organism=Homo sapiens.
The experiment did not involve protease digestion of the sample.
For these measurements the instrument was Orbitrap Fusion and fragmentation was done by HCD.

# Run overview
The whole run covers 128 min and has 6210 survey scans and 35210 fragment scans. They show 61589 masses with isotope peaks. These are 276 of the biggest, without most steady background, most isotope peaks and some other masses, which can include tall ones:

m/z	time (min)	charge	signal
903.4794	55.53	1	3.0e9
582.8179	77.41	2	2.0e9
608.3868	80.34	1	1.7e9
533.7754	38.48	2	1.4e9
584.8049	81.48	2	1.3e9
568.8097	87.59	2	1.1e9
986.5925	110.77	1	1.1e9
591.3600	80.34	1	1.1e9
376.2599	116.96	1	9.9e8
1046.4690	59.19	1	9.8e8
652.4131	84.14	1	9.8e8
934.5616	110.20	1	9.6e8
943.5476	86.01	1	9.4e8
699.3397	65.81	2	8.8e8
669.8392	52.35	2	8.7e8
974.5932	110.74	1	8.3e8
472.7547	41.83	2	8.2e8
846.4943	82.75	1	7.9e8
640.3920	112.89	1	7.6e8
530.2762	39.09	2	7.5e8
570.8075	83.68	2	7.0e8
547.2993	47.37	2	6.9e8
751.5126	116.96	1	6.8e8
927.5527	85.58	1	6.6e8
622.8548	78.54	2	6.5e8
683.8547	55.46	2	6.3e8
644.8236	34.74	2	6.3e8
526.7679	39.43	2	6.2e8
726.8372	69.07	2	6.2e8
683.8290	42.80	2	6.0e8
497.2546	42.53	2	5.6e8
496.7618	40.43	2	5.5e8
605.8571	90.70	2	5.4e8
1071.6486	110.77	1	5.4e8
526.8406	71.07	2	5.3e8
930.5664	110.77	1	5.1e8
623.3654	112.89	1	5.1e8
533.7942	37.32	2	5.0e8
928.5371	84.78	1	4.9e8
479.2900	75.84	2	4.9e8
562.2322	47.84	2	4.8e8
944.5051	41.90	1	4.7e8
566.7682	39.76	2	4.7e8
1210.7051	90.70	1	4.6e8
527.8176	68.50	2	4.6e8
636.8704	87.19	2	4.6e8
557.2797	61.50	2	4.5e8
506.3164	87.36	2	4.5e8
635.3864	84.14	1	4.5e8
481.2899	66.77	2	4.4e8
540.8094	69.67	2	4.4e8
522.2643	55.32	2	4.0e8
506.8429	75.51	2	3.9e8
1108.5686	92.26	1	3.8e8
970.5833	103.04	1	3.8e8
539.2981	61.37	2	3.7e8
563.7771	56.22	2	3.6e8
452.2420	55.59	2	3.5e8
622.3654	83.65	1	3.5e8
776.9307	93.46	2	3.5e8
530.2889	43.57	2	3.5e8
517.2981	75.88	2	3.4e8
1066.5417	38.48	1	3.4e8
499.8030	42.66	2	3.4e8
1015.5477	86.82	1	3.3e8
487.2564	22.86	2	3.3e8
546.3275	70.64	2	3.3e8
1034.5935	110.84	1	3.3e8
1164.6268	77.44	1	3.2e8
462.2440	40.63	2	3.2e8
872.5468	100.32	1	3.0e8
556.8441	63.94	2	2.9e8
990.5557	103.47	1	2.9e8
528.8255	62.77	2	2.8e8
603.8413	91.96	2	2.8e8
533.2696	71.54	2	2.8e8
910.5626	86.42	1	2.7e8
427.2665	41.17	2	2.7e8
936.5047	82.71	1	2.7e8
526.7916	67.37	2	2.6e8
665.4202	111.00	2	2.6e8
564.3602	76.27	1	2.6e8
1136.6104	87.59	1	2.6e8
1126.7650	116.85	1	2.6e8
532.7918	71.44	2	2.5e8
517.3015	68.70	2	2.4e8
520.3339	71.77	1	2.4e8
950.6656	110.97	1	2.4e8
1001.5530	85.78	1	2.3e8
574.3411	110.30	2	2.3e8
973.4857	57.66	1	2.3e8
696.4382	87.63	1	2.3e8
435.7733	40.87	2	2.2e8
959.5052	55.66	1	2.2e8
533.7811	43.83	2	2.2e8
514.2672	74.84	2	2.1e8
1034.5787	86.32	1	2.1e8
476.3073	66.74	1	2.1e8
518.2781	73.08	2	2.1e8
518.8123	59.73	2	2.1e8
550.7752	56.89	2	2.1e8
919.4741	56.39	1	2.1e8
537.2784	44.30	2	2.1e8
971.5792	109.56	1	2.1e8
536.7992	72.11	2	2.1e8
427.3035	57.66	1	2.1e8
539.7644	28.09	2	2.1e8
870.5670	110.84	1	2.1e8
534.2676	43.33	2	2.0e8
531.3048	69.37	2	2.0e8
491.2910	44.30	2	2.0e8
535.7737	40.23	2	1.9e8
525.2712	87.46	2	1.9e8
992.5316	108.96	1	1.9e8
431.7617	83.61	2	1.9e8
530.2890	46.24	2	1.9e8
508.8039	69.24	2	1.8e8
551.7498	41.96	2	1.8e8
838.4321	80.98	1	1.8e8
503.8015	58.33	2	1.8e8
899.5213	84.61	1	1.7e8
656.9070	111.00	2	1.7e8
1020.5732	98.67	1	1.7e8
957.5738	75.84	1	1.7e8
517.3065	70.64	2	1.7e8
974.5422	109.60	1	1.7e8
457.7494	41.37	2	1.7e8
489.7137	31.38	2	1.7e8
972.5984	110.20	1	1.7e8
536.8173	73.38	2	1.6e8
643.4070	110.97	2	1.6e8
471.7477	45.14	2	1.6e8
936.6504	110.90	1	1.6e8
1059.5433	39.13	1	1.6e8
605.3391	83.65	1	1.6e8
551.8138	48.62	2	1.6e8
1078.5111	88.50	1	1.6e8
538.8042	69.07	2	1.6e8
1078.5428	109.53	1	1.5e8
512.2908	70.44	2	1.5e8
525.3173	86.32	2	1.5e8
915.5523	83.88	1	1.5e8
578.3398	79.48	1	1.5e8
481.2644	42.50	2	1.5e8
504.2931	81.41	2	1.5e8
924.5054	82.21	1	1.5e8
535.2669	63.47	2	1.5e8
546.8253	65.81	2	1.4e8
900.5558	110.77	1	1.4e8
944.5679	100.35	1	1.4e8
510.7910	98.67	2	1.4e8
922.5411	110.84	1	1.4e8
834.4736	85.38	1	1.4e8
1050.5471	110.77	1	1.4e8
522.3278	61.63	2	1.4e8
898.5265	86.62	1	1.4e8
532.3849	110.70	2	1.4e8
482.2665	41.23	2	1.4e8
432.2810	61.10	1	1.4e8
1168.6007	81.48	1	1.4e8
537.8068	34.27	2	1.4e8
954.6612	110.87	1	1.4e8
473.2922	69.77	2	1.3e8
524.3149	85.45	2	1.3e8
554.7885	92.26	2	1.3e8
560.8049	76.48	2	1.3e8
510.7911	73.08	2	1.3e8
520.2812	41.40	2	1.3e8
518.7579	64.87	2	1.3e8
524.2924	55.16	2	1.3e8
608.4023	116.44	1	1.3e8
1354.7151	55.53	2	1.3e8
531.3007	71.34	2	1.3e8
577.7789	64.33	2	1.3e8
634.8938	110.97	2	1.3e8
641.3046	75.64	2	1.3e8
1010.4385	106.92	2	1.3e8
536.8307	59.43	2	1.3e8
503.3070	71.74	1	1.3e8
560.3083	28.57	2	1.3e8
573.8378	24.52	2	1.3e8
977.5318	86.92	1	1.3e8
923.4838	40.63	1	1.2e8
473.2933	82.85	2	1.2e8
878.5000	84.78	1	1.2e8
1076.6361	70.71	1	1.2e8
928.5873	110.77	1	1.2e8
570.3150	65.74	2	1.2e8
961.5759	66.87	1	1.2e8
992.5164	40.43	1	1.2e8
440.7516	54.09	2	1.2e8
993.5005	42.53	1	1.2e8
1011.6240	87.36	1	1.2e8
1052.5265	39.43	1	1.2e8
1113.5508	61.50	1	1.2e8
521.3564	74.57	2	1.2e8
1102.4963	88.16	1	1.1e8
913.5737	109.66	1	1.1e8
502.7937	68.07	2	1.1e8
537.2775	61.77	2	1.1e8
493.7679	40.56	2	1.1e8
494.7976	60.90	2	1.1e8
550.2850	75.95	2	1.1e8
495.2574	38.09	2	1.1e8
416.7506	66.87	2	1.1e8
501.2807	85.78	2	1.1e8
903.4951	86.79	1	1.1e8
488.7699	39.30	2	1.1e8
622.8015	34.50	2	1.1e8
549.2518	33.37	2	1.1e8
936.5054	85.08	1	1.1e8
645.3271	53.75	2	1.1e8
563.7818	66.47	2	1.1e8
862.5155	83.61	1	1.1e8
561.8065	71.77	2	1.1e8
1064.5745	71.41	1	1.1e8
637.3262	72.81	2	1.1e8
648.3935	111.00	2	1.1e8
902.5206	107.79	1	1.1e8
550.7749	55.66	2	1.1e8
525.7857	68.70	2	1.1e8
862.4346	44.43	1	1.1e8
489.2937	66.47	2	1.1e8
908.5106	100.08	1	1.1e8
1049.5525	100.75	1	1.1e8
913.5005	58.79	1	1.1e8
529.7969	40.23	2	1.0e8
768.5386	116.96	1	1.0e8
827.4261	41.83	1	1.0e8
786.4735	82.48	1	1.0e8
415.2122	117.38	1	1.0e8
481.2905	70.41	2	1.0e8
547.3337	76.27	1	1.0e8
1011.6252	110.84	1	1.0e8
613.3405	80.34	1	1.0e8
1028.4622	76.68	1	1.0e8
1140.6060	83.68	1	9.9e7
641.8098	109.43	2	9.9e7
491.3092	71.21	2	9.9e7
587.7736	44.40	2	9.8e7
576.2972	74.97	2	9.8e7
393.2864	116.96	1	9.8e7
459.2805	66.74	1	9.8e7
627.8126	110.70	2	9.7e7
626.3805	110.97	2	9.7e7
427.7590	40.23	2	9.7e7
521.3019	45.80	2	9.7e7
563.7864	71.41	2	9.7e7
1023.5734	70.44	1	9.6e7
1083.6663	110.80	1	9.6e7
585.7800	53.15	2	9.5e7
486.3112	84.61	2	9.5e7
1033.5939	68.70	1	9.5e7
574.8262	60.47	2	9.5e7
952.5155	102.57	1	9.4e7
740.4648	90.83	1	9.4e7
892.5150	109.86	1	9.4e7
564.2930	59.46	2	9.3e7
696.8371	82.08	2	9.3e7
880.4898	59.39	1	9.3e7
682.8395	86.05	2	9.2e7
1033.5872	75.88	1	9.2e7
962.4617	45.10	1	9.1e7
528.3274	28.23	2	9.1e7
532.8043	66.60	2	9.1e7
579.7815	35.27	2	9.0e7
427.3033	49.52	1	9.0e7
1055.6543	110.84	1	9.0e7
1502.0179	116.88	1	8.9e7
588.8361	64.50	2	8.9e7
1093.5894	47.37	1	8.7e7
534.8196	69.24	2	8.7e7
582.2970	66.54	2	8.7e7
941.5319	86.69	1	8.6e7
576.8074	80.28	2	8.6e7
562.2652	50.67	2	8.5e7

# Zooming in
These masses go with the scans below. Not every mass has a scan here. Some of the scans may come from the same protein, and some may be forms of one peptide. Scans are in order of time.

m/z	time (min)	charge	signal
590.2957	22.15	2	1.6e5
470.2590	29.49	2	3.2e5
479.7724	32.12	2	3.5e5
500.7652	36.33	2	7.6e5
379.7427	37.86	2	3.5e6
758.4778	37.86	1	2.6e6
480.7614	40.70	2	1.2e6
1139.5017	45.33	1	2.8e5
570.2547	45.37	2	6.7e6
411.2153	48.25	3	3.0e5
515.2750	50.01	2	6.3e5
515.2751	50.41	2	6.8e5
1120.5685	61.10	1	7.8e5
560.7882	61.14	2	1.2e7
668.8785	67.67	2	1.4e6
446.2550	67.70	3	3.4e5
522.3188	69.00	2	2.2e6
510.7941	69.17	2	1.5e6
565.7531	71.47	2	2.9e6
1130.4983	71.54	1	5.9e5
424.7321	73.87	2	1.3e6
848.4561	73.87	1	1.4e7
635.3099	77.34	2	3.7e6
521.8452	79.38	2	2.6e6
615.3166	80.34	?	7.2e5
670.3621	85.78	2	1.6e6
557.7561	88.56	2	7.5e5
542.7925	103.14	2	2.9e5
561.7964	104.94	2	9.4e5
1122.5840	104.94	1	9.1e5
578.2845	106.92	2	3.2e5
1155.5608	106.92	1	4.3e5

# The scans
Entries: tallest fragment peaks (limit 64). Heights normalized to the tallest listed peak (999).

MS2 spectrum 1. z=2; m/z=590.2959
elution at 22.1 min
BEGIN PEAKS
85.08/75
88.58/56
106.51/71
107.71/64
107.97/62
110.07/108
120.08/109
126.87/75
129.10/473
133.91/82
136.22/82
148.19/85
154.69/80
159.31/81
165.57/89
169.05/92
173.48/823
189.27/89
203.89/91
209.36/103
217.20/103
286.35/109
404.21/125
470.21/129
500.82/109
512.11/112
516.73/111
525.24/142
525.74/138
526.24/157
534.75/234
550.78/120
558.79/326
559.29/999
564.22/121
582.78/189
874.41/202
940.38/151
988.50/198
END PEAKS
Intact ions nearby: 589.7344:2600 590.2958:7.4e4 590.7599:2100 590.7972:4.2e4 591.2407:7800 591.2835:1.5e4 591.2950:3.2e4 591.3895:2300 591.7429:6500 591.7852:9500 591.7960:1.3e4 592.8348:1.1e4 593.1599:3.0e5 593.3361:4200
Identified fragments: -
Leading candidate: no peptide assigned

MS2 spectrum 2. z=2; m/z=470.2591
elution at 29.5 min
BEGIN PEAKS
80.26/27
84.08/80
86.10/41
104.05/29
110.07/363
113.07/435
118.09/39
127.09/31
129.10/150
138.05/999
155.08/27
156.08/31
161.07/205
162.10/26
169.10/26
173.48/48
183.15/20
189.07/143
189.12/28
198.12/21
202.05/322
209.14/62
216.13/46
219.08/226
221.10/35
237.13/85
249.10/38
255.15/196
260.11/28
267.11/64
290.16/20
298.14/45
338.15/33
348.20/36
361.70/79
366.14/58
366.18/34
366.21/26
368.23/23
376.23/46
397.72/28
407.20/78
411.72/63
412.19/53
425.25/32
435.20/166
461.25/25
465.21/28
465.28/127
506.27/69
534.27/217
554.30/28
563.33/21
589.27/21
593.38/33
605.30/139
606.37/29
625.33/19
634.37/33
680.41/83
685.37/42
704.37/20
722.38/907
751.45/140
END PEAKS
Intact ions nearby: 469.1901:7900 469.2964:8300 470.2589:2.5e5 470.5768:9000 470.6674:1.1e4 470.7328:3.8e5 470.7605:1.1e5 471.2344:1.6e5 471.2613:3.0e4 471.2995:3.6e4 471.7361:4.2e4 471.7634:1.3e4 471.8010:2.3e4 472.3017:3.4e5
Identified fragments: 84.08 Imm-K-NH3 | 86.10 Imm-L/I | 104.05 Imm-M | 110.07 Imm-H | 118.09 y1 | 161.07 a2 | 189.07 b2 | 237.13 y2-H2O | 255.15 y2 | 260.11 b3 | 348.20 int PLH | 368.23 y3 | 376.23 y7^2 | 411.72 b8^2 | 461.25 p-H2O^2 | 465.28 y4 | 593.38 y5 | 680.41 y6 | 685.37 b7 | 751.45 y7
Leading candidate: GMASKPLHV - 0.99
Source protein: NGFI-A-binding protein 1 (NAB1, Q13506)
Probably co-isolated: AM[Oxidation]PAEHVAV/2 at m/z 470.73, with 189.12 y2 | 219.08 b2 | 425.25 y4 | 554.30 y5 | 625.33 y6 | 722.38 y7

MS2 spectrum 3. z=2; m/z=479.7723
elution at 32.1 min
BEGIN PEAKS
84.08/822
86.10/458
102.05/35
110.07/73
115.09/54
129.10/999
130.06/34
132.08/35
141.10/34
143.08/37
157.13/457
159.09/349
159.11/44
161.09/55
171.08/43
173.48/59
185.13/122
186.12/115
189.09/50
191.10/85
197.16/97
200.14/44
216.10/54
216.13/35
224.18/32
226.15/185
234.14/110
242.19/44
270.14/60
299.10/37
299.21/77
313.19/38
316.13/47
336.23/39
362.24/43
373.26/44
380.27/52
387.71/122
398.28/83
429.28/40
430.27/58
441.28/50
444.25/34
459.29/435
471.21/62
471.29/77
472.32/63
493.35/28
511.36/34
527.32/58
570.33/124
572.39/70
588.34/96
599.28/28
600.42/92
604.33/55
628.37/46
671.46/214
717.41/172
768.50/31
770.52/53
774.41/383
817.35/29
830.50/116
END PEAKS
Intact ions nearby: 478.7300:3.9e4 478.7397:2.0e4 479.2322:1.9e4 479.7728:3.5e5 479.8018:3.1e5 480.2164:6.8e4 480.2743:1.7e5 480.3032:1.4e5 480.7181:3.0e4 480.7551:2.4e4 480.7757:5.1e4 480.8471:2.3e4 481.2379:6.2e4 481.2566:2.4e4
Identified fragments: 84.08 Imm-K-NH3 | 86.10 Imm-L/I | 102.05 Imm-E | 129.10 y1-H2O | 157.13 a2 | 159.09 Imm-W | 185.13 b2 | 216.13 y2-H2O | 234.14 y2 | 313.19 int PKS | 362.24 y3 | 387.71 y6^2 | 441.28 y4-H2O | 444.25 y7^2 | 459.29 y4 | 570.33 y5-H2O | 588.34 y5 | 774.41 y6
Leading candidate: ALWEPKSK - 0.98
Source protein: Nuclear nucleic acid-binding protein C1D (C1D, Q13901)
Probably co-isolated: KLLGKVETA/2 at m/z 479.80, with 191.10 y2 | 242.19 b2 | 604.33 y6 | 717.41 y7 | 768.50 b7 | 830.50 y8

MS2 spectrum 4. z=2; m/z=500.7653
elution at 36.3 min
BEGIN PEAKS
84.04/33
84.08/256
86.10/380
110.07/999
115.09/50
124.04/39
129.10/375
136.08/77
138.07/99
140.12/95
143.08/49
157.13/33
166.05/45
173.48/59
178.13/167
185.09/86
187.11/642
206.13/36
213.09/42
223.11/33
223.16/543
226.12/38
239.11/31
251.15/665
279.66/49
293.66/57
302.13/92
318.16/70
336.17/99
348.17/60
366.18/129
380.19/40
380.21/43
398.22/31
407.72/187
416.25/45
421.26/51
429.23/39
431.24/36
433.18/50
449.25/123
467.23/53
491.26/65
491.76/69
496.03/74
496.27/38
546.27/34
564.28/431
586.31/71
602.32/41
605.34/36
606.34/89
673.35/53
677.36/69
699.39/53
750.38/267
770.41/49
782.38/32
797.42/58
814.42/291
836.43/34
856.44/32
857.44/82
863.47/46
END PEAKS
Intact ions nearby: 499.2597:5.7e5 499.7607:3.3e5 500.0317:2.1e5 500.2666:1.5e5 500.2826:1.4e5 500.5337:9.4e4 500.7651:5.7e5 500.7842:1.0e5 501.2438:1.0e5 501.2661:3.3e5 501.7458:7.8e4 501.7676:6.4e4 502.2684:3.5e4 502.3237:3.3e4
Identified fragments: 86.10 Imm-L/I | 110.07 Imm-H | 185.09 int DP-CO | 187.11 y2 | 213.09 int DP | 223.16 a2 | 239.11 int TH | 251.15 b2 | 293.66 b5^2 | 302.13 y3 | 318.16 int PTH-H2O | 336.17 int PTH | 366.18 int HLD | 407.72 b7^2 | 421.26 a4 | 431.24 b4-H2O | 449.25 b4 | 467.23 int THLD | 491.76 p-H2O^2 | 564.28 int PTHLD | 586.31 b5 | 699.39 b6 | 750.38 y7 | 814.42 b7 | 863.47 y8
Leading candidate: HLPTHLDPA - 0.99
Source protein: Nuclear receptor corepressor 1 (NCOR1, O75376)

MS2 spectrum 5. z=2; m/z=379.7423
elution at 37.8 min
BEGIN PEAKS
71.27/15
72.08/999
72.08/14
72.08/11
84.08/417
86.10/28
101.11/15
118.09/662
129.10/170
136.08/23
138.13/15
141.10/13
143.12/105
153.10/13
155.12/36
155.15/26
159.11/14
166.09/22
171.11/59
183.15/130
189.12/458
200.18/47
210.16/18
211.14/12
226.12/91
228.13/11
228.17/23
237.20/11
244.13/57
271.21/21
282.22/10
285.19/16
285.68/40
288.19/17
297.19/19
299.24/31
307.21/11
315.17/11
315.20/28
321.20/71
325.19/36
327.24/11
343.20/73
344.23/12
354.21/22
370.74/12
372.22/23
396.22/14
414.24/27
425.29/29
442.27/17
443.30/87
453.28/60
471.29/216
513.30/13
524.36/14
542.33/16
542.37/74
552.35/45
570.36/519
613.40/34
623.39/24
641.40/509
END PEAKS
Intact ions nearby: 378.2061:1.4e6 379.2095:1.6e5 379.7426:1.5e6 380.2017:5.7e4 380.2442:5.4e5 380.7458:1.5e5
Identified fragments: 72.08 Imm-V | 84.08 Imm-K-NH3 | 101.11 a1 | 118.09 y1 | 171.11 y2-H2O | 189.12 y2 | 200.18 a2 | 210.16 b2-H2O | 211.14 b2-NH3 | 226.12 int VGS-H2O | 228.17 b2 | 244.13 int VGS | 285.19 b3 | 285.68 b6^2 | 288.19 y3 | 321.20 b7^2 | 343.20 int VGSV | 344.23 a4 | 354.21 b4-H2O | 370.74 p-H2O^2 | 372.22 b4 | 443.30 a5 | 453.28 b5-H2O | 471.29 b5 | 513.30 y6-H2O | 542.37 a6 | 552.35 b6-H2O | 570.36 b6 | 613.40 a7 | 623.39 b7-H2O | 641.40 b7
Leading candidate: KVGSVVAV - 0.99
Source protein: Sodium-dependent phosphate transporter 2 (SLC20A2, Q08357)

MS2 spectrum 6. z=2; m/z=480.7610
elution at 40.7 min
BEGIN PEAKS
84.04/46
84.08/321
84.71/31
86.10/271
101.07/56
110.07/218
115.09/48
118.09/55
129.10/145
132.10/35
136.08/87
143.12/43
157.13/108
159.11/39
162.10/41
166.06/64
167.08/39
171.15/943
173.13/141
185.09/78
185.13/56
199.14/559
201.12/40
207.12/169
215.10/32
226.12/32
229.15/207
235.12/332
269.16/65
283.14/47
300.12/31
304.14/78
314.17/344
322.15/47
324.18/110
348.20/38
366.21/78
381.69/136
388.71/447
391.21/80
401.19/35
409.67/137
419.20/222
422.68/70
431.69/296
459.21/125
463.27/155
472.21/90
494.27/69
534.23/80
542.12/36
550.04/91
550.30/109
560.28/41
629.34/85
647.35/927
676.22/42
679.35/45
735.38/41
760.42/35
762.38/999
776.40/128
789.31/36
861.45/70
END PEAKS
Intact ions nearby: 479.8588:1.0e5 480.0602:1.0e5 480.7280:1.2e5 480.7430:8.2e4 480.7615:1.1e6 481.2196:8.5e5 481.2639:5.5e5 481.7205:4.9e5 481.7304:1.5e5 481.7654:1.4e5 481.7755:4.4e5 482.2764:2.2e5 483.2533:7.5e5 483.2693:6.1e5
Identified fragments: 86.10 Imm-L/I | 110.07 Imm-H | 132.10 y1 | 167.08 int PS-H2O | 171.15 a2 | 185.09 int PS | 199.14 b2 | 207.12 int PH-CO | 215.10 int VD | 229.15 y2 | 235.12 int PH | 300.12 int DPS | 304.14 int SPH-H2O | 314.17 b3 | 322.15 int SPH | 324.18 y6^2 | 348.20 y3-H2O | 366.21 y3 | 381.69 y7^2 | 419.20 int PSPH | 463.27 y4 | 550.30 y5 | 629.34 y6-H2O | 647.35 y6 | 762.38 y7 | 861.45 y8
Leading candidate: VVDPSPHPL - 0.99
Source protein: Basic leucine zipper transcriptional factor ATF-like 2 (BATF2, Q8N1L9)

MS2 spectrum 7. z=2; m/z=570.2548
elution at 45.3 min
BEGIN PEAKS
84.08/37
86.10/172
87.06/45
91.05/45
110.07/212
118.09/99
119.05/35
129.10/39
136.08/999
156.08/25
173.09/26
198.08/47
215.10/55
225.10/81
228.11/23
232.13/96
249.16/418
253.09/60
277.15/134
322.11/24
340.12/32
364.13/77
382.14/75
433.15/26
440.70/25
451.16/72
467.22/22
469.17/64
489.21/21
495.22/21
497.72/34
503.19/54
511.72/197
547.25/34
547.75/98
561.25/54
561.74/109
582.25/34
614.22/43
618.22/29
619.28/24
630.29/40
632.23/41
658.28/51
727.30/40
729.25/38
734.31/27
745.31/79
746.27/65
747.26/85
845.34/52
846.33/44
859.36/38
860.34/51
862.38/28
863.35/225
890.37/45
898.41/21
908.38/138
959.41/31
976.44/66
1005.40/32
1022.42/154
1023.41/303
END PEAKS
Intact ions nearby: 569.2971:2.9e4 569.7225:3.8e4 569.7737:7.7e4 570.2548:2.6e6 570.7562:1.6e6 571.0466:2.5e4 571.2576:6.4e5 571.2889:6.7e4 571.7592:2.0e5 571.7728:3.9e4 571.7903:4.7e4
Identified fragments: 86.10 Imm-L/I | 87.06 Imm-N | 110.07 Imm-H | 118.09 y1 | 136.08 Imm-Y | 215.10 y2-NH3 | 225.10 int HS | 232.13 y2 | 249.16 a2 | 253.09 int DH | 277.15 b2 | 322.11 int DHS-H2O | 340.12 int DHS | 364.13 int EDH-H2O | 382.14 int EDH | 469.17 int EDHS | 495.22 int LEDH | 511.72 b8^2 | 561.25 p-H2O^2 | 561.74 p-NH3^2 | 619.28 y5 | 630.29 a5 | 658.28 b5 | 727.30 b6-H2O | 734.31 y6 | 745.31 b6 | 845.34 y7-H2O | 846.33 y7-NH3 | 863.35 y7 | 890.37 b7-H2O | 908.38 b7 | 959.41 y8-NH3 | 976.44 y8 | 1005.40 b8-NH3 | 1022.42 b8
Leading candidate: YLEDHSYNV - 0.99
Source protein: Tubulin polyglutamylase TTLL6 (TTLL6, Q8N841)

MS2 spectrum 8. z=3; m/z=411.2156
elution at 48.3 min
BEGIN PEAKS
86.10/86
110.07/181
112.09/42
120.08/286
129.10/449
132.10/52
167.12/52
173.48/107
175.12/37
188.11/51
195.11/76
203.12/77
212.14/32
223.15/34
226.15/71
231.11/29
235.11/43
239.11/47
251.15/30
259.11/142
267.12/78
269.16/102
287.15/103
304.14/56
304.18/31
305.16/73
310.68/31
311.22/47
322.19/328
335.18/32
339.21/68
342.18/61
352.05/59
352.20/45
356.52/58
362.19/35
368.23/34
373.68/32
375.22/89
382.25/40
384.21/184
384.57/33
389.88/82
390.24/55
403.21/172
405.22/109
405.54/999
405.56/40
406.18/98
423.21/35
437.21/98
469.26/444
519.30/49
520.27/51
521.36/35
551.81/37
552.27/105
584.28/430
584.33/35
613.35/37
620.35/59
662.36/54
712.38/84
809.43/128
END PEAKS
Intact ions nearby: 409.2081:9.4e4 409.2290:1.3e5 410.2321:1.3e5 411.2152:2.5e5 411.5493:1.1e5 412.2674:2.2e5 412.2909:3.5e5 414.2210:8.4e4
Identified fragments: 112.09 Imm-R-NH3 | 120.08 Imm-F | 212.14 b2-CH4SO | 226.15 int PK | 259.11 b2-NH3 | 304.18 y2-H2O | 305.16 y2-NH3 | 322.19 y2 | 373.68 b6-NH3^2 | 389.88 p-CH4SO^3 | 405.22 y6^2 | 405.54 p-NH3^3 | 406.18 b3-NH3 | 423.21 b3 | 469.26 y3 | 520.27 y8-CH4SO^2 | 552.27 y8^2 | 584.28 y4 | 712.38 y5 | 809.43 y6
Leading candidate: KM[Oxidation]FPKDFRF - 0.99
Source protein: Tubulin polyglutamylase TTLL6 (TTLL6, Q8N841)

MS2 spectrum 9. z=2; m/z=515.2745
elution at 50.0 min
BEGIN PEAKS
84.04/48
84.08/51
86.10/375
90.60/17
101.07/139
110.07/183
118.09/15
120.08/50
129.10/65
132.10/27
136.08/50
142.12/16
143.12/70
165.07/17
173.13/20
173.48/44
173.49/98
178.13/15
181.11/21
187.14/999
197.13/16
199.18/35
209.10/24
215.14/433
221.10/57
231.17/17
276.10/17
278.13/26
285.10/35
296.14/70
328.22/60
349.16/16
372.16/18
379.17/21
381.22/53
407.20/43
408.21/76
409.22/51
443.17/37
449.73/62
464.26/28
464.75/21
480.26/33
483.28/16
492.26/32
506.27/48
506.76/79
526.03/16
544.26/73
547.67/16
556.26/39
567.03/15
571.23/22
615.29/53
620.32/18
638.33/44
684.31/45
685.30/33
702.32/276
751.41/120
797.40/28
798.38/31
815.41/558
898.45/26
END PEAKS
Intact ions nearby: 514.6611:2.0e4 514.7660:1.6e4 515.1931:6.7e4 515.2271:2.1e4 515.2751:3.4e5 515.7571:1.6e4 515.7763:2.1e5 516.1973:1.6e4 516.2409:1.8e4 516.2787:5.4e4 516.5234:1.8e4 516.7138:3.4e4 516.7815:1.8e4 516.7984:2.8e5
Identified fragments: 84.04 Imm-Q-NH3 | 86.10 Imm-L/I | 101.07 Imm-Q | 110.07 Imm-H | 132.10 y1 | 181.11 int AH-CO | 187.14 a2 | 197.13 b2-H2O | 209.10 int AH | 215.14 b2 | 276.10 int M[Oxidation]Q | 278.13 int SAH-H2O | 285.10 int HM[Oxidation] | 296.14 int SAH | 328.22 b3 | 407.20 y3 | 408.21 y7^2 | 409.22 int LSAH | 443.17 int SAHM[Oxidation] | 449.73 b8^2 | 464.75 y8^2 | 480.26 y4-CH4SO | 483.28 p-CH4SO^2 | 506.27 p-H2O^2 | 506.76 p-NH3^2 | 544.26 y4 | 615.29 y5 | 638.33 y6-CH4SO | 684.31 y6-H2O | 685.30 y6-NH3 | 702.32 y6 | 751.41 y7-CH4SO | 797.40 y7-H2O | 798.38 y7-NH3 | 815.41 y7 | 898.45 b8
Leading candidate: TLLSAHM[Oxidation]QL - 0.98
Source protein: Zinc finger and BTB domain-containing protein 38 (ZBTB38, Q8NAP3)

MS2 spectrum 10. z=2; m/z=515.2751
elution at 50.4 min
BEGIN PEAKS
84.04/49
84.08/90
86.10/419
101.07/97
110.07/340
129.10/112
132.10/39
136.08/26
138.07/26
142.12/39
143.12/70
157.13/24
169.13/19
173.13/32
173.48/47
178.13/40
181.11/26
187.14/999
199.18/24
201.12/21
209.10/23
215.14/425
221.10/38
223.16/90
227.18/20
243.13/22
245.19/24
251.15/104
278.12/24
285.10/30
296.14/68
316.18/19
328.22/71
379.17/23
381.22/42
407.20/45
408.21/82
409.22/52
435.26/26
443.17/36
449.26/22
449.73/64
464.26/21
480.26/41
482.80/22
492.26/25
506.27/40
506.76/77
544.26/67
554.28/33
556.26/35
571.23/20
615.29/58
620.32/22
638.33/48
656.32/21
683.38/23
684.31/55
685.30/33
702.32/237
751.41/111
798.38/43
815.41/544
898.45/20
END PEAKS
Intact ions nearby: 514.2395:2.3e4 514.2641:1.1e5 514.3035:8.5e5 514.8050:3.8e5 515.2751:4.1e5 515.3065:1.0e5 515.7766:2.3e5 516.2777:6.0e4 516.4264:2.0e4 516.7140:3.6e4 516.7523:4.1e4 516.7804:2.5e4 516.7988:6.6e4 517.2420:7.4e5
The same precursor as scan 9 and at about the same time. The peaks in common include scan 9's b8^2, y1, y3, y4, y5, y6, y7 and y7^2.
Identified fragments: 84.04 Imm-Q-NH3 | 86.10 Imm-L/I | 101.07 Imm-Q | 110.07 Imm-H | 132.10 y1 | 173.13 int LS-CO | 181.11 int AH-CO | 187.14 a2 | 199.18 int LL-CO | 201.12 int LS | 209.10 int AH | 215.14 b2 | 227.18 int LL | 243.13 y2-NH3 | 278.12 int SAH-H2O | 285.10 int HM[Oxidation] | 296.14 int SAH | 328.22 b3 | 407.20 y3 | 408.21 y7^2 | 409.22 int LSAH | 443.17 int SAHM[Oxidation] | 449.73 b8^2 | 480.26 y4-CH4SO | 506.27 p-H2O^2 | 506.76 p-NH3^2 | 544.26 y4 | 615.29 y5 | 638.33 y6-CH4SO | 684.31 y6-H2O | 685.30 y6-NH3 | 702.32 y6 | 751.41 y7-CH4SO | 798.38 y7-NH3 | 815.41 y7 | 898.45 b8
Leading candidate: TLLSAHM[Oxidation]QL - 0.99
Source protein: Zinc finger and BTB domain-containing protein 38 (ZBTB38, Q8NAP3)

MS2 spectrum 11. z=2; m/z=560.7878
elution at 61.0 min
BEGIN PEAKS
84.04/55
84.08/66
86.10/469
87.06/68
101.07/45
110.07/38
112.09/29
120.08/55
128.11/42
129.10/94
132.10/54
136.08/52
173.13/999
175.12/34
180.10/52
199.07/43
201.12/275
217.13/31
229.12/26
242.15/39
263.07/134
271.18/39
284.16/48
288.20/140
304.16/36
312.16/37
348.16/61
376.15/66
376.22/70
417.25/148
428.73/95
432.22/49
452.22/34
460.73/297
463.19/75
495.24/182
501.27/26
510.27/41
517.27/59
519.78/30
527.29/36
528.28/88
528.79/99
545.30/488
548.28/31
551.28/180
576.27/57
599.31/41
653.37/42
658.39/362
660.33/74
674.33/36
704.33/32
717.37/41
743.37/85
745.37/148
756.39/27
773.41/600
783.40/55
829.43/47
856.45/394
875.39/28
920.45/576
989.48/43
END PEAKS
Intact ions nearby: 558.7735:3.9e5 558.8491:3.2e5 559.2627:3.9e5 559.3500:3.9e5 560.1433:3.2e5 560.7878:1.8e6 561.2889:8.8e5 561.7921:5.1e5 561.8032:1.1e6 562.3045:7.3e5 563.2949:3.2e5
Identified fragments: 84.04 Imm-E-H2O | 86.10 Imm-L/I | 101.07 Imm-Q | 112.09 Imm-R-NH3 | 132.10 y1 | 173.13 a2 | 201.12 b2 | 229.12 int DL | 242.15 int LQ | 263.07 int M[Oxidation]D | 271.18 y2-NH3 | 284.16 b3-CH4SO | 288.20 y2 | 348.16 b3 | 376.15 int LM[Oxidation]D | 417.25 y3 | 428.73 y7-CH4SO^2 | 452.22 y7-NH3^2 | 460.73 y7^2 | 463.19 b4 | 495.24 b8^2 | 517.27 y8^2 | 527.29 y4-H2O | 528.28 y4-NH3 | 528.79 p-CH4SO^2 | 545.30 y4 | 548.28 a5 | 576.27 b5 | 658.39 y5 | 704.33 b6 | 756.39 y6-NH3 | 773.41 y6 | 856.45 y7-CH4SO | 920.45 y7
Leading candidate: SLM[Oxidation]DLQERL - 0.99
Source protein: Stromal interaction molecule 2 (STIM2, Q9P246)

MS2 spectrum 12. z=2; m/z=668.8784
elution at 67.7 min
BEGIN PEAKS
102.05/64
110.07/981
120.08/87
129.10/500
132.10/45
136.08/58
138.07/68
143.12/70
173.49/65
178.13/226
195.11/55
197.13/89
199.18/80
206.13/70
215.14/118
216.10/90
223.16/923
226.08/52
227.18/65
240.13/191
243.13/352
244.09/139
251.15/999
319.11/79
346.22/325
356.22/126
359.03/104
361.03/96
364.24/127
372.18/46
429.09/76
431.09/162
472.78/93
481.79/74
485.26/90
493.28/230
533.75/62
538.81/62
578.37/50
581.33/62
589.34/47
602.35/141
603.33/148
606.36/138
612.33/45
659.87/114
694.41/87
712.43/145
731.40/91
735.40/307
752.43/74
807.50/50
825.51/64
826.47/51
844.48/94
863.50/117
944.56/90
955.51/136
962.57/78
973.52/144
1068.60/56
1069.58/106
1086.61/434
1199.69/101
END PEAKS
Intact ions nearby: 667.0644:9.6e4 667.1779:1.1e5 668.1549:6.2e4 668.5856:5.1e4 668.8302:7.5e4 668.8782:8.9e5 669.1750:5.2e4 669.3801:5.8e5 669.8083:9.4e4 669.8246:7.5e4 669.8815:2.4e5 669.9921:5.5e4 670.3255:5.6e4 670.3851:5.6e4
Identified fragments: 102.05 Imm-E | 110.07 Imm-H | 132.10 y1 | 199.18 int LL-CO | 216.10 int NE-CO | 223.16 a2 | 226.08 int NE-H2O | 227.18 int LL | 243.13 y2-H2O | 244.09 int NE | 251.15 b2 | 346.22 b3-H2O | 356.22 int LLE | 364.24 b3 | 372.18 int ELE | 472.78 b8-H2O^2 | 481.79 b8^2 | 485.26 int LELE | 493.28 b4 | 538.81 b9^2 | 578.37 a5 | 602.35 y5 | 603.33 b10^2 | 606.36 b5 | 659.87 p-H2O^2 | 731.40 y6 | 735.40 b6 | 826.47 y7-H2O | 844.48 y7 | 863.50 b7 | 944.56 b8-H2O | 955.51 y8-H2O | 962.57 b8 | 973.52 y8 | 1068.60 y9-H2O | 1069.58 y9-NH3 | 1086.61 y9 | 1199.69 y10
Leading candidate: HLLELEKVNEL - 0.99
Source protein: Homeobox protein PKNOX1 (PKNOX1, P55347) (or a close relative)

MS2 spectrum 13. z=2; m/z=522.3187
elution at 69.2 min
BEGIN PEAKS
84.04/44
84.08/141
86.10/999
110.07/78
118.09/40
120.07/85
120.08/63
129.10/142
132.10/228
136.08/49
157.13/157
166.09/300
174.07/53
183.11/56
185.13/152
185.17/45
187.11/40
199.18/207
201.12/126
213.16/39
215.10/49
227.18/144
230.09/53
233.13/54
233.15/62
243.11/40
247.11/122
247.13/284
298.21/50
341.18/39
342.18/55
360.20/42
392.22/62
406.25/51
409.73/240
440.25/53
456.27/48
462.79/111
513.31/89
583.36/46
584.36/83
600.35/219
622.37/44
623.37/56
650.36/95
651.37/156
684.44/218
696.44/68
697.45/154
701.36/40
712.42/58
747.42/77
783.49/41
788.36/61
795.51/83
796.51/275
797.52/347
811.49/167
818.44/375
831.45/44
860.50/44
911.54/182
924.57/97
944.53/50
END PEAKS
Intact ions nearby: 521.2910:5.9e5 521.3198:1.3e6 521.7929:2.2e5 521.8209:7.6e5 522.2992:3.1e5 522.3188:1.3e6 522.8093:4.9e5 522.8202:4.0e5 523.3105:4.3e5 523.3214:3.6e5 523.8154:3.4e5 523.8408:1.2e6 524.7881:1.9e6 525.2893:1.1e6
Identified fragments: 86.10 Imm-L/I | 120.07 y1 | 183.11 b2-CH4SO | 233.15 y2 | 247.11 b2 | 360.20 b3 | 406.25 b7^2 | 462.79 b8^2 | 513.31 p-H2O^2 | 684.44 y6 | 712.42 b6 | 783.49 a7 | 797.52 y7 | 811.49 b7 | 924.57 b8
Leading candidate: VM[Oxidation]LPRVVLT - 0.99
Source protein: Polycomb group protein ASXL1 (ASXL1, Q8IXJ9)

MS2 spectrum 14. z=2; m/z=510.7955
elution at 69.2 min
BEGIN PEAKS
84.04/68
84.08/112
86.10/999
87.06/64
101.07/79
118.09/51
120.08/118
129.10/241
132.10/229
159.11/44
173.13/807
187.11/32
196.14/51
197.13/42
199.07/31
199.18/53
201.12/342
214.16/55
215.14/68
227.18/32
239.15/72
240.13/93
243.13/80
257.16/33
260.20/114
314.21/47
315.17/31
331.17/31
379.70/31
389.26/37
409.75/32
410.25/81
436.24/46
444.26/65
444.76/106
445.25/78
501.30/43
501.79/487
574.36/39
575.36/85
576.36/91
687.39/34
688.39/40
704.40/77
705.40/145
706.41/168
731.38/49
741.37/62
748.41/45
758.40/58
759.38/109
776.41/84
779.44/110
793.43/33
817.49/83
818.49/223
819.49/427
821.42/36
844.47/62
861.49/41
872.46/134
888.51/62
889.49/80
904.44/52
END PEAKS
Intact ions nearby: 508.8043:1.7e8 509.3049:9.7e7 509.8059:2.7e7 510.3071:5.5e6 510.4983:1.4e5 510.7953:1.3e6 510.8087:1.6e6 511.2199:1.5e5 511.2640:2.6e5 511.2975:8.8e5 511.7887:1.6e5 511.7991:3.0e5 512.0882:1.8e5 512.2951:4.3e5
Identified fragments: 84.04 Imm-Q-NH3 | 86.10 Imm-L/I | 101.07 a1 | 120.08 Imm-F | 132.10 y1 | 214.16 a2 | 227.18 y2-H2O | 314.21 y3-H2O | 379.70 b7-H2O^2 | 436.24 b8-H2O^2 | 445.25 b8^2 | 501.79 p-H2O^2 | 748.41 a7 | 758.40 b7-H2O | 759.38 b7-NH3 | 776.41 b7 | 779.44 y7 | 861.49 a8 | 872.46 b8-NH3 | 889.49 b8
Leading candidate: QLFRGSSLL - 0.85
Source protein: Mitochondrial carrier homolog 1 (MTCH1, Q9NZJ7)

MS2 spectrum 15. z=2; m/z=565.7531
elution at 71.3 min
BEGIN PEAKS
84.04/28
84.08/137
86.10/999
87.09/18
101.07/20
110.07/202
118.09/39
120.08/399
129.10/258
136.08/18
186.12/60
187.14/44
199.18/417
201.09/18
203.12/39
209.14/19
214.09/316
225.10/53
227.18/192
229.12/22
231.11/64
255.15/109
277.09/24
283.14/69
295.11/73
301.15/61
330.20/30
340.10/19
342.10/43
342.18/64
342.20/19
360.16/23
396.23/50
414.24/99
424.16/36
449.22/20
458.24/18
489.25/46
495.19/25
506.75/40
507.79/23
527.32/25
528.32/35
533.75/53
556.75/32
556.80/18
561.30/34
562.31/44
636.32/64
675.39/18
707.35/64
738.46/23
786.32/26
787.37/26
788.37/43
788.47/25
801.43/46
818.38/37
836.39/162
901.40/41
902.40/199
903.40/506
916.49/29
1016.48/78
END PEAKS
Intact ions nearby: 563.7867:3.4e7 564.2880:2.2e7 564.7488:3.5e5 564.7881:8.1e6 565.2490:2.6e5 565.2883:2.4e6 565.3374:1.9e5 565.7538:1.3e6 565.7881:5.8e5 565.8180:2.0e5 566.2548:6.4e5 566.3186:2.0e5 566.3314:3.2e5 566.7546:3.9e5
Identified fragments: 84.04 Imm-E-H2O | 110.07 Imm-H | 118.09 y1 | 120.08 Imm-F | 231.11 b2-CH4SO | 255.15 y2 | 295.11 b2 | 342.18 y3 | 360.16 b3-CH4SO | 424.16 b3 | 489.25 y4 | 495.19 b4 | 533.75 p-CH4SO^2 | 556.75 p-H2O^2 | 636.32 y5 | 707.35 y6 | 818.38 y7-H2O | 836.39 y7
Leading candidate: FM[Oxidation]EAFFSHV - 0.99
Source protein: Leucine-rich repeat-containing protein 41 (LRRC41, Q15345)

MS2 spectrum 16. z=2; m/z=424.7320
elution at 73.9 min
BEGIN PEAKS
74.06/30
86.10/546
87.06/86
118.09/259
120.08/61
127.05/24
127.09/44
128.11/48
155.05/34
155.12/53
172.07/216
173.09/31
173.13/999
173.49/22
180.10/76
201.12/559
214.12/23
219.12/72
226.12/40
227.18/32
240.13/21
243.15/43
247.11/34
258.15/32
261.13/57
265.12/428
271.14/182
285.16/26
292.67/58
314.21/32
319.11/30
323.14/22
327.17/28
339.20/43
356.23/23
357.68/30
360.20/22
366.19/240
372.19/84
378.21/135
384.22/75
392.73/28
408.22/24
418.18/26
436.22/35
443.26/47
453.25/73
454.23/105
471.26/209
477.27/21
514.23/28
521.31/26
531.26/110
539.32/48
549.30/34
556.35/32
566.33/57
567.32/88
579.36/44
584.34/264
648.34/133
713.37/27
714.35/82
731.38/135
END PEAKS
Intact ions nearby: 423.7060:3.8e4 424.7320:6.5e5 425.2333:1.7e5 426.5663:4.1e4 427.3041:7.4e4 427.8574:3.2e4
Identified fragments: 86.10 Imm-L/I | 87.06 Imm-N | 118.09 y1 | 172.07 int GN | 173.13 a2 | 201.12 b2 | 214.12 int NV | 240.13 b3-H2O | 247.11 y2-H2O | 258.15 b3 | 261.13 int IM[Oxidation] | 265.12 y2 | 271.14 int GNV | 285.16 int LGN | 314.21 y3-CH4SO | 360.20 y3-H2O | 372.19 b4 | 378.21 y3 | 384.22 int LGNV | 392.73 p-CH4SO^2 | 443.26 a5 | 453.25 b5-H2O | 454.23 b5-NH3 | 471.26 b5 | 477.27 y4 | 556.35 a6 | 566.33 b6-H2O | 567.32 b6-NH3 | 584.34 b6 | 648.34 y6 | 713.37 b7-H2O | 714.35 b7-NH3 | 731.38 b7
Leading candidate: SLGNVIM[Oxidation]V - 0.98
Source protein: Complement factor H (CFH, P08603)

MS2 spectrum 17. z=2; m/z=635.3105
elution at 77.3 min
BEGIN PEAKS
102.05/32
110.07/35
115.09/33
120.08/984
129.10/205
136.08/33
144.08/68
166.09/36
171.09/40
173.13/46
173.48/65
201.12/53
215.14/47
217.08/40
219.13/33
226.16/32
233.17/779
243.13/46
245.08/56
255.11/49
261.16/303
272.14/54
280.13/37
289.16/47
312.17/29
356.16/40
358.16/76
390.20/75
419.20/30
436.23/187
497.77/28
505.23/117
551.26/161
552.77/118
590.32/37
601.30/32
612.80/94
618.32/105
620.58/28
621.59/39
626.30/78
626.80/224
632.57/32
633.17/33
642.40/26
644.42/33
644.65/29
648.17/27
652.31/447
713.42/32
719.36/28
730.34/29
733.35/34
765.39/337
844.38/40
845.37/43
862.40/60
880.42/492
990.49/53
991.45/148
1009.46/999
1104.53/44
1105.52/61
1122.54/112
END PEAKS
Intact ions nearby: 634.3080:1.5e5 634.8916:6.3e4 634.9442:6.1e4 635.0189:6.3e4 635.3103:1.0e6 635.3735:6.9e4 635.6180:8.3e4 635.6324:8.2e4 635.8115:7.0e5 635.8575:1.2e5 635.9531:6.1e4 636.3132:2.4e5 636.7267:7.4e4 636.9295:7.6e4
Identified fragments: 102.05 Imm-E | 120.08 Imm-F | 166.09 y1 | 215.14 int LT | 217.08 int TD | 233.17 a2 | 243.13 int LE | 245.08 int ED | 261.16 b2 | 272.14 int DR | 280.13 y2 | 358.16 int LED | 390.20 b3 | 419.20 y3-NH3 | 436.23 y3 | 505.23 b4 | 551.26 y4 | 552.77 b9^2 | 590.32 a5 | 618.32 b5 | 626.30 p-H2O^2 | 626.80 p-NH3^2 | 652.31 y5 | 719.36 b6 | 765.39 y6 | 880.42 y7 | 990.49 b8 | 991.45 y8-H2O | 1009.46 y8 | 1104.53 b9 | 1105.52 y9-NH3 | 1122.54 y9
Leading candidate: FLEDLTDRNF - 0.99
Source protein: Zinc finger and BTB domain-containing protein 38 (ZBTB38, Q8NAP3)

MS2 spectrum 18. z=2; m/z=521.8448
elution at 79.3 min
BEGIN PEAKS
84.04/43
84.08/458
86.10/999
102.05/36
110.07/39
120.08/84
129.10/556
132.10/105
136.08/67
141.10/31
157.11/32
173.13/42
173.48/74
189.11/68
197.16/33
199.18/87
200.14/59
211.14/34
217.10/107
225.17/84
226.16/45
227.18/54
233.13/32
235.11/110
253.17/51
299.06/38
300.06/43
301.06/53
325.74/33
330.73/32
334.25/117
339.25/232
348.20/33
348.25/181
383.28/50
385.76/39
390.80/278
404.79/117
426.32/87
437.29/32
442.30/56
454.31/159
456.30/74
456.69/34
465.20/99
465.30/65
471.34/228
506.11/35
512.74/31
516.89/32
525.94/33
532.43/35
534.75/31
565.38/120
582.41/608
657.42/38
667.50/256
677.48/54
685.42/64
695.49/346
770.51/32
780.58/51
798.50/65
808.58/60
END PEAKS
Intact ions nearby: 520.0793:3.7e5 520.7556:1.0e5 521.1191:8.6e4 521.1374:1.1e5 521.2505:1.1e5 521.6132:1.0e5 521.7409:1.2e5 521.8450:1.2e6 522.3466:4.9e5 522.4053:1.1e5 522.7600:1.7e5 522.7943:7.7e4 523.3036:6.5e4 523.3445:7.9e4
Identified fragments: 84.08 Imm-K-NH3 | 86.10 Imm-L/I | 132.10 y1 | 199.18 int LL-CO | 200.14 int AK | 217.10 y2-H2O | 227.18 int LL | 235.11 y2 | 253.17 b2-NH3 | 339.25 b6-H2O^2 | 348.20 y3 | 348.25 b6^2 | 383.28 b3 | 404.79 b7^2 | 426.32 a4 | 437.29 b4-NH3 | 454.31 b4 | 456.30 b8^2 | 565.38 b5-NH3 | 582.41 b5 | 667.50 a6 | 677.48 b6-H2O | 695.49 b6 | 780.58 a7 | 808.58 b7
Leading candidate: RLLAKIICL - 0.99
Source protein: Complement factor H (CFH, P08603)

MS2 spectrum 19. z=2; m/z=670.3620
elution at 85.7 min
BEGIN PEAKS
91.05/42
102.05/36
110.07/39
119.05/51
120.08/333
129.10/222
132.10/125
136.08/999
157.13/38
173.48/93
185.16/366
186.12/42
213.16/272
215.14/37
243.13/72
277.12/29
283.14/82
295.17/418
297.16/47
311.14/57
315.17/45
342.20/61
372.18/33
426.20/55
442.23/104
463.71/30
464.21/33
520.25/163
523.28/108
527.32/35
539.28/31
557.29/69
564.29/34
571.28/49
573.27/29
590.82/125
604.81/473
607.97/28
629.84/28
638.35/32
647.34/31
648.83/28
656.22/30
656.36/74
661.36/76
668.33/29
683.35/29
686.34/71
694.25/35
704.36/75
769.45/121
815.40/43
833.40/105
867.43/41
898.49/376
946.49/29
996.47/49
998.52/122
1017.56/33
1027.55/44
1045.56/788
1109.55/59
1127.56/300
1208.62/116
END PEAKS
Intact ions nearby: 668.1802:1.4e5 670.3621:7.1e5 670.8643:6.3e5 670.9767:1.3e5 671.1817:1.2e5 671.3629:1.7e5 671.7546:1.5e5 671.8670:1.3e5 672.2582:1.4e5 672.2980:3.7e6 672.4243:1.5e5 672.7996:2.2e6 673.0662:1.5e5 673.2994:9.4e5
Identified fragments: 102.05 Imm-E | 120.08 Imm-F | 132.10 y1 | 136.08 Imm-Y | 185.16 a2 | 186.12 int GK | 213.16 b2 | 215.14 int LE-CO | 243.13 int LE | 277.12 int EF | 283.14 int FY-CO | 295.17 y2 | 297.16 int EGK-H2O | 311.14 int FY | 315.17 int EGK | 342.20 b3 | 372.18 int ELE | 442.23 y3 | 523.28 b9^2 | 527.32 b5 | 564.29 y9^2 | 571.28 y4 | 604.81 b10^2 | 638.35 b6-H2O | 656.36 b6 | 661.36 p-H2O^2 | 769.45 b7 | 898.49 b8 | 998.52 y8 | 1017.56 a9 | 1027.55 b9-H2O | 1045.56 b9 | 1109.55 y9-H2O | 1127.56 y9 | 1208.62 b10
Leading candidate: VLEGKELEFYL - 0.99
Source protein: Small ribosomal subunit protein eS8 (RPS8, P62241)

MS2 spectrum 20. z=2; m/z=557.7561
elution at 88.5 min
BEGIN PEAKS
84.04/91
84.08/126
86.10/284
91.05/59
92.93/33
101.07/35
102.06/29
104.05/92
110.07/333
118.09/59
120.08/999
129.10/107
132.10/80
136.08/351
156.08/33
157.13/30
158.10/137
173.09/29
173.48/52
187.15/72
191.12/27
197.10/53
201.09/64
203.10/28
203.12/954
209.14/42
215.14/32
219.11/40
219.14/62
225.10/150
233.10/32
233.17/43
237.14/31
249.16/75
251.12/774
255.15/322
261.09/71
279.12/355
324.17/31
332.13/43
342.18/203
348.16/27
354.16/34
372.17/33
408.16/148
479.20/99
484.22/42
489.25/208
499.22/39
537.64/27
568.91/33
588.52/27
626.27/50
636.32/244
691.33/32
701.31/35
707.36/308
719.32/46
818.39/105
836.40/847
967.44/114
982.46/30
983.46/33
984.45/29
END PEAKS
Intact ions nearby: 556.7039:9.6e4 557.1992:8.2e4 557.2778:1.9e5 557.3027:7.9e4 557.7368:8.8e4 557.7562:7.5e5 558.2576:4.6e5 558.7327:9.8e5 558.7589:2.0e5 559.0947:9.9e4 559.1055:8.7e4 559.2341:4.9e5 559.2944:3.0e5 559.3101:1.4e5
Compared with scan 15, this peptide measures about 15.99 Da lighter. Shared peaks include scan 15's y1, y2, y3, y4, y5, y6 and y7. Moved by the same mass: scan 15's b2 to 279.12, b3 to 408.16, b4 to 479.20.
Identified fragments: 84.04 Imm-E-H2O | 102.06 Imm-E | 104.05 Imm-M | 110.07 Imm-H | 118.09 y1 | 120.08 Imm-F | 173.09 int EA-CO | 191.12 int AF-CO | 197.10 int SH-CO | 201.09 int EA | 219.11 int AF | 225.10 int SH | 233.10 int ME-CO | 237.14 y2-H2O | 251.12 a2 | 255.15 y2 | 261.09 int ME | 279.12 b2 | 324.17 y3-H2O | 332.13 int MEA | 342.18 y3 | 348.16 int EAF | 354.16 int FSH-H2O | 372.17 int FSH | 408.16 b3 | 479.20 b4 | 484.22 y8^2 | 489.25 y4 | 499.22 b8^2 | 626.27 b5 | 636.32 y5 | 707.36 y6 | 818.39 y7-H2O | 836.40 y7 | 967.44 y8
Leading candidate: FMEAFFSHV - 0.99
Source protein: Leucine-rich repeat-containing protein 41 (LRRC41, Q15345)

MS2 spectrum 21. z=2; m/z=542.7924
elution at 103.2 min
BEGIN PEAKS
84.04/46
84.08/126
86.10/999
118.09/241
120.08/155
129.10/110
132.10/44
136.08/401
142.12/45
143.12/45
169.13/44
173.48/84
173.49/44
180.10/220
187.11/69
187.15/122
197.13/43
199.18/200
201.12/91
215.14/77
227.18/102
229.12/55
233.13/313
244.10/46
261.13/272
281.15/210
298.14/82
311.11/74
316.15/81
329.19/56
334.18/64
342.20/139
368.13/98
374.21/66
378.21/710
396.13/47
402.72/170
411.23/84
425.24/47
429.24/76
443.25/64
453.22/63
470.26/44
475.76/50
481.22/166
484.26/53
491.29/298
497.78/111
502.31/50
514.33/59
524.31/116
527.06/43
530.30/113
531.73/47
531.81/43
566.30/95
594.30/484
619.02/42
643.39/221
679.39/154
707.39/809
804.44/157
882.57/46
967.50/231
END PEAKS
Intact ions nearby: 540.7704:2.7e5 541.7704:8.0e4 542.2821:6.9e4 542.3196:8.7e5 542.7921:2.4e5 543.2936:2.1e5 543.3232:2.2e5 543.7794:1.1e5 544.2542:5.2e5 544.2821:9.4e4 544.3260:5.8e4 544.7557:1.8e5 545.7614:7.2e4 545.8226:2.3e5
Identified fragments: 86.10 Imm-L/I | 118.09 y1 | 136.08 Imm-Y | 197.13 b2-CH4SO | 199.18 int IL-CO | 227.18 int IL | 261.13 b2 | 281.15 y2 | 311.11 int M[Oxidation]Y | 334.18 int YGI | 368.13 int M[Oxidation]YG | 374.21 int LPY | 378.21 y3 | 453.22 a4 | 481.22 b4 | 491.29 y4 | 530.30 b5-CH4SO | 566.30 a5 | 594.30 b5 | 643.39 b6-CH4SO | 679.39 a6 | 707.39 b6 | 804.44 b7 | 967.50 b8
Leading candidate: LM[Oxidation]YGILPYV - 0.99
Source protein: Sodium-dependent phosphate transporter 2 (SLC20A2, Q08357)

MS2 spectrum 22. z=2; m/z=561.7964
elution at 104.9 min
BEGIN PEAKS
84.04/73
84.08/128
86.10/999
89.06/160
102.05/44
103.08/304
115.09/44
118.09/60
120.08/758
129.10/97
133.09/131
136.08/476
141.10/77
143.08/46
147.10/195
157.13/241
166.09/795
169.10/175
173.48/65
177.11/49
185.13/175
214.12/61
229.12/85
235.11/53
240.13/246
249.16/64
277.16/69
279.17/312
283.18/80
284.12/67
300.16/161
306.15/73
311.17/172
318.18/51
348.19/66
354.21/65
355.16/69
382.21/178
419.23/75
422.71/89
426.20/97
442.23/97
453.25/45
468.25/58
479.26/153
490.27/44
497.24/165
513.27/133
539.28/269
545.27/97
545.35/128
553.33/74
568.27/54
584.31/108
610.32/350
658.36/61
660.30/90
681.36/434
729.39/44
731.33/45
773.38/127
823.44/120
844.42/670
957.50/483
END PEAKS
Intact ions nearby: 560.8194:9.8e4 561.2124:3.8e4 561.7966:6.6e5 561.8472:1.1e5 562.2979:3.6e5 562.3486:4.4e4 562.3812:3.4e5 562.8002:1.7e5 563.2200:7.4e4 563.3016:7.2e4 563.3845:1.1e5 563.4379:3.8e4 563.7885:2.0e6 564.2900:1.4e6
Identified fragments: 86.10 Imm-L/I | 115.09 int AA-CO | 120.08 Imm-F | 136.08 Imm-Y | 141.10 int PA-CO | 143.08 int AA | 157.13 a2 | 166.09 y1 | 169.10 int PA | 185.13 b2 | 214.12 int AAA | 229.12 int LD | 235.11 int AY | 240.13 int PAA | 249.16 int YL-CO | 277.16 int YL | 279.17 y2 | 284.12 int DPA | 300.16 b3 | 306.15 int AAY | 311.17 int PAAA | 348.19 int AYL | 355.16 int DPAA | 382.21 int PAAAA | 419.23 int AAYL | 442.23 y3 | 468.25 b5 | 513.27 y4 | 539.28 b6 | 545.27 int PAAAAY | 584.31 y5 | 610.32 b7 | 681.36 b8 | 823.44 y8 | 844.42 b9 | 957.50 b10
Leading candidate: ALDPAAAAYLF - 0.99
Source protein: Nuclear receptor corepressor 1 (NCOR1, O75376)

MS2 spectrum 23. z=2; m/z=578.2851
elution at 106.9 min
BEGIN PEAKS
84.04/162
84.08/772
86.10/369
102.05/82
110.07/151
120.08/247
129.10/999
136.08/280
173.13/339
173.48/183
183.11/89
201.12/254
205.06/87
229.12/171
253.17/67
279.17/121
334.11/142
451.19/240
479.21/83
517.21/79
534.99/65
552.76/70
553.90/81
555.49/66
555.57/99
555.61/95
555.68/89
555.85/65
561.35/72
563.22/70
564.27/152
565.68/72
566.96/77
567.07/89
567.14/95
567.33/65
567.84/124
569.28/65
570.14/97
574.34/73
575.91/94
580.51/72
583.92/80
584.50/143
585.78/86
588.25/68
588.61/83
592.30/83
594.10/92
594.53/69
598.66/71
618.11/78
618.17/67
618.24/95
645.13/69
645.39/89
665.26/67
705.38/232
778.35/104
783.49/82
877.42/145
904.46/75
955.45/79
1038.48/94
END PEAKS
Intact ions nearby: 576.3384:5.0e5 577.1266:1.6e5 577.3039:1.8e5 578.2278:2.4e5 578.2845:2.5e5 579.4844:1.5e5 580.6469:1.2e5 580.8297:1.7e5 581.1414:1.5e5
Identified fragments: 84.04 Imm-E-H2O | 86.10 Imm-L/I | 102.05 Imm-E | 136.08 Imm-Y | 173.13 a2 | 183.11 b2-H2O | 201.12 b2 | 229.12 y2-H2O | 334.11 int GM[Oxidation]E | 451.19 y4 | 479.21 b4 | 564.27 y5 | 569.28 p-H2O^2 | 592.30 b5 | 705.38 b6 | 955.45 y8 | 1038.48 b9
Leading candidate: SLYDLLGM[Oxidation]EV - 0.99
Source protein: Clusterin-associated protein 1 (CLUAP1, Q96AJ1)

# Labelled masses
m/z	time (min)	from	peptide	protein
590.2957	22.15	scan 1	unknown	-
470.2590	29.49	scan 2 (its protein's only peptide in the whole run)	GMASKPLHV	NAB1 (rests on one peptide)
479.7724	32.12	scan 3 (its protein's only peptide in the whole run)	ALWEPKSK	C1D (rests on one peptide)
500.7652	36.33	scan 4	HLPTHLDPA	NCOR1
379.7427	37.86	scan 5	KVGSVVAV	SLC20A2
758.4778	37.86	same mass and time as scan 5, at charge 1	KVGSVVAV	SLC20A2
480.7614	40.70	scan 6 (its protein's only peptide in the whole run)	VVDPSPHPL	BATF2 (rests on one peptide)
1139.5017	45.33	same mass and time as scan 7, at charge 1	YLEDHSYNV	TTLL6
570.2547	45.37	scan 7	YLEDHSYNV	TTLL6
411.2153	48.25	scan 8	KM[Oxidation]FPKDFRF	TTLL6
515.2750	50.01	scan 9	TLLSAHM[Oxidation]QL	ZBTB38
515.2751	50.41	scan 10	TLLSAHM[Oxidation]QL	ZBTB38
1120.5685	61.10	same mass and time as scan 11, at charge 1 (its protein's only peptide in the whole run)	SLM[Oxidation]DLQERL	STIM2 (rests on one peptide)
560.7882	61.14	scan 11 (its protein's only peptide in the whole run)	SLM[Oxidation]DLQERL	STIM2 (rests on one peptide)
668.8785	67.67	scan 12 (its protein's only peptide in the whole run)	HLLELEKVNEL	PKNOX1 (or a close relative) (rests on one peptide)
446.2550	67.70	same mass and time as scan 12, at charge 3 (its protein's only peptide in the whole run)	HLLELEKVNEL	PKNOX1 (or a close relative) (rests on one peptide)
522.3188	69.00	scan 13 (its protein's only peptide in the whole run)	VM[Oxidation]LPRVVLT	ASXL1 (rests on one peptide)
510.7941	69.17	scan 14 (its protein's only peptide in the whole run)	QLFRGSSLL	MTCH1 (rests on one peptide)
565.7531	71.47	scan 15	FM[Oxidation]EAFFSHV	LRRC41
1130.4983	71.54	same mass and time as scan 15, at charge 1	FM[Oxidation]EAFFSHV	LRRC41
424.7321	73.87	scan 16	SLGNVIM[Oxidation]V	CFH
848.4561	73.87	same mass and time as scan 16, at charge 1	SLGNVIM[Oxidation]V	CFH
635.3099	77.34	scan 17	FLEDLTDRNF	ZBTB38
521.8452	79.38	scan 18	RLLAKIICL	CFH
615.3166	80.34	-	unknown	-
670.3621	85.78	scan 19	VLEGKELEFYL	RPS8
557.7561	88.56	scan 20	FMEAFFSHV	LRRC41
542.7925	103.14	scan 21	LM[Oxidation]YGILPYV	SLC20A2
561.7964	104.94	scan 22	ALDPAAAAYLF	NCOR1
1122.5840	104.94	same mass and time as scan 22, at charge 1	ALDPAAAAYLF	NCOR1
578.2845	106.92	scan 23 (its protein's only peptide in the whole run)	SLYDLLGM[Oxidation]EV	CLUAP1 (rests on one peptide)
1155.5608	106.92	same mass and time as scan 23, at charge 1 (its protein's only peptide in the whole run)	SLYDLLGM[Oxidation]EV	CLUAP1 (rests on one peptide)

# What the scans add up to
- Scans 4 and 22: 2 peptides of Nuclear receptor corepressor 1 (NCOR1, O75376). These scans cover residues 1563-1571 and 1577-1587 of its 2440 residues.
- Scans 5 and 21: 2 peptides of Sodium-dependent phosphate transporter 2 (SLC20A2, Q08357). These scans cover residues 598-605 and 644-652 of its 652 residues.
- Scans 7 and 8: 2 peptides of Tubulin polyglutamylase TTLL6 (TTLL6, Q8N841). These scans cover residues 186-194 and 341-349 of its 891 residues.
- Scans 9, 10 and 17: 2 peptides of Zinc finger and BTB domain-containing protein 38 (ZBTB38, Q8NAP3). These scans cover residues 118-127 and 355-363 of its 1195 residues.
- Scans 16 and 18: 2 peptides of Complement factor H (CFH, P08603). These scans cover residues 2-10 and 58-65 of its 1231 residues.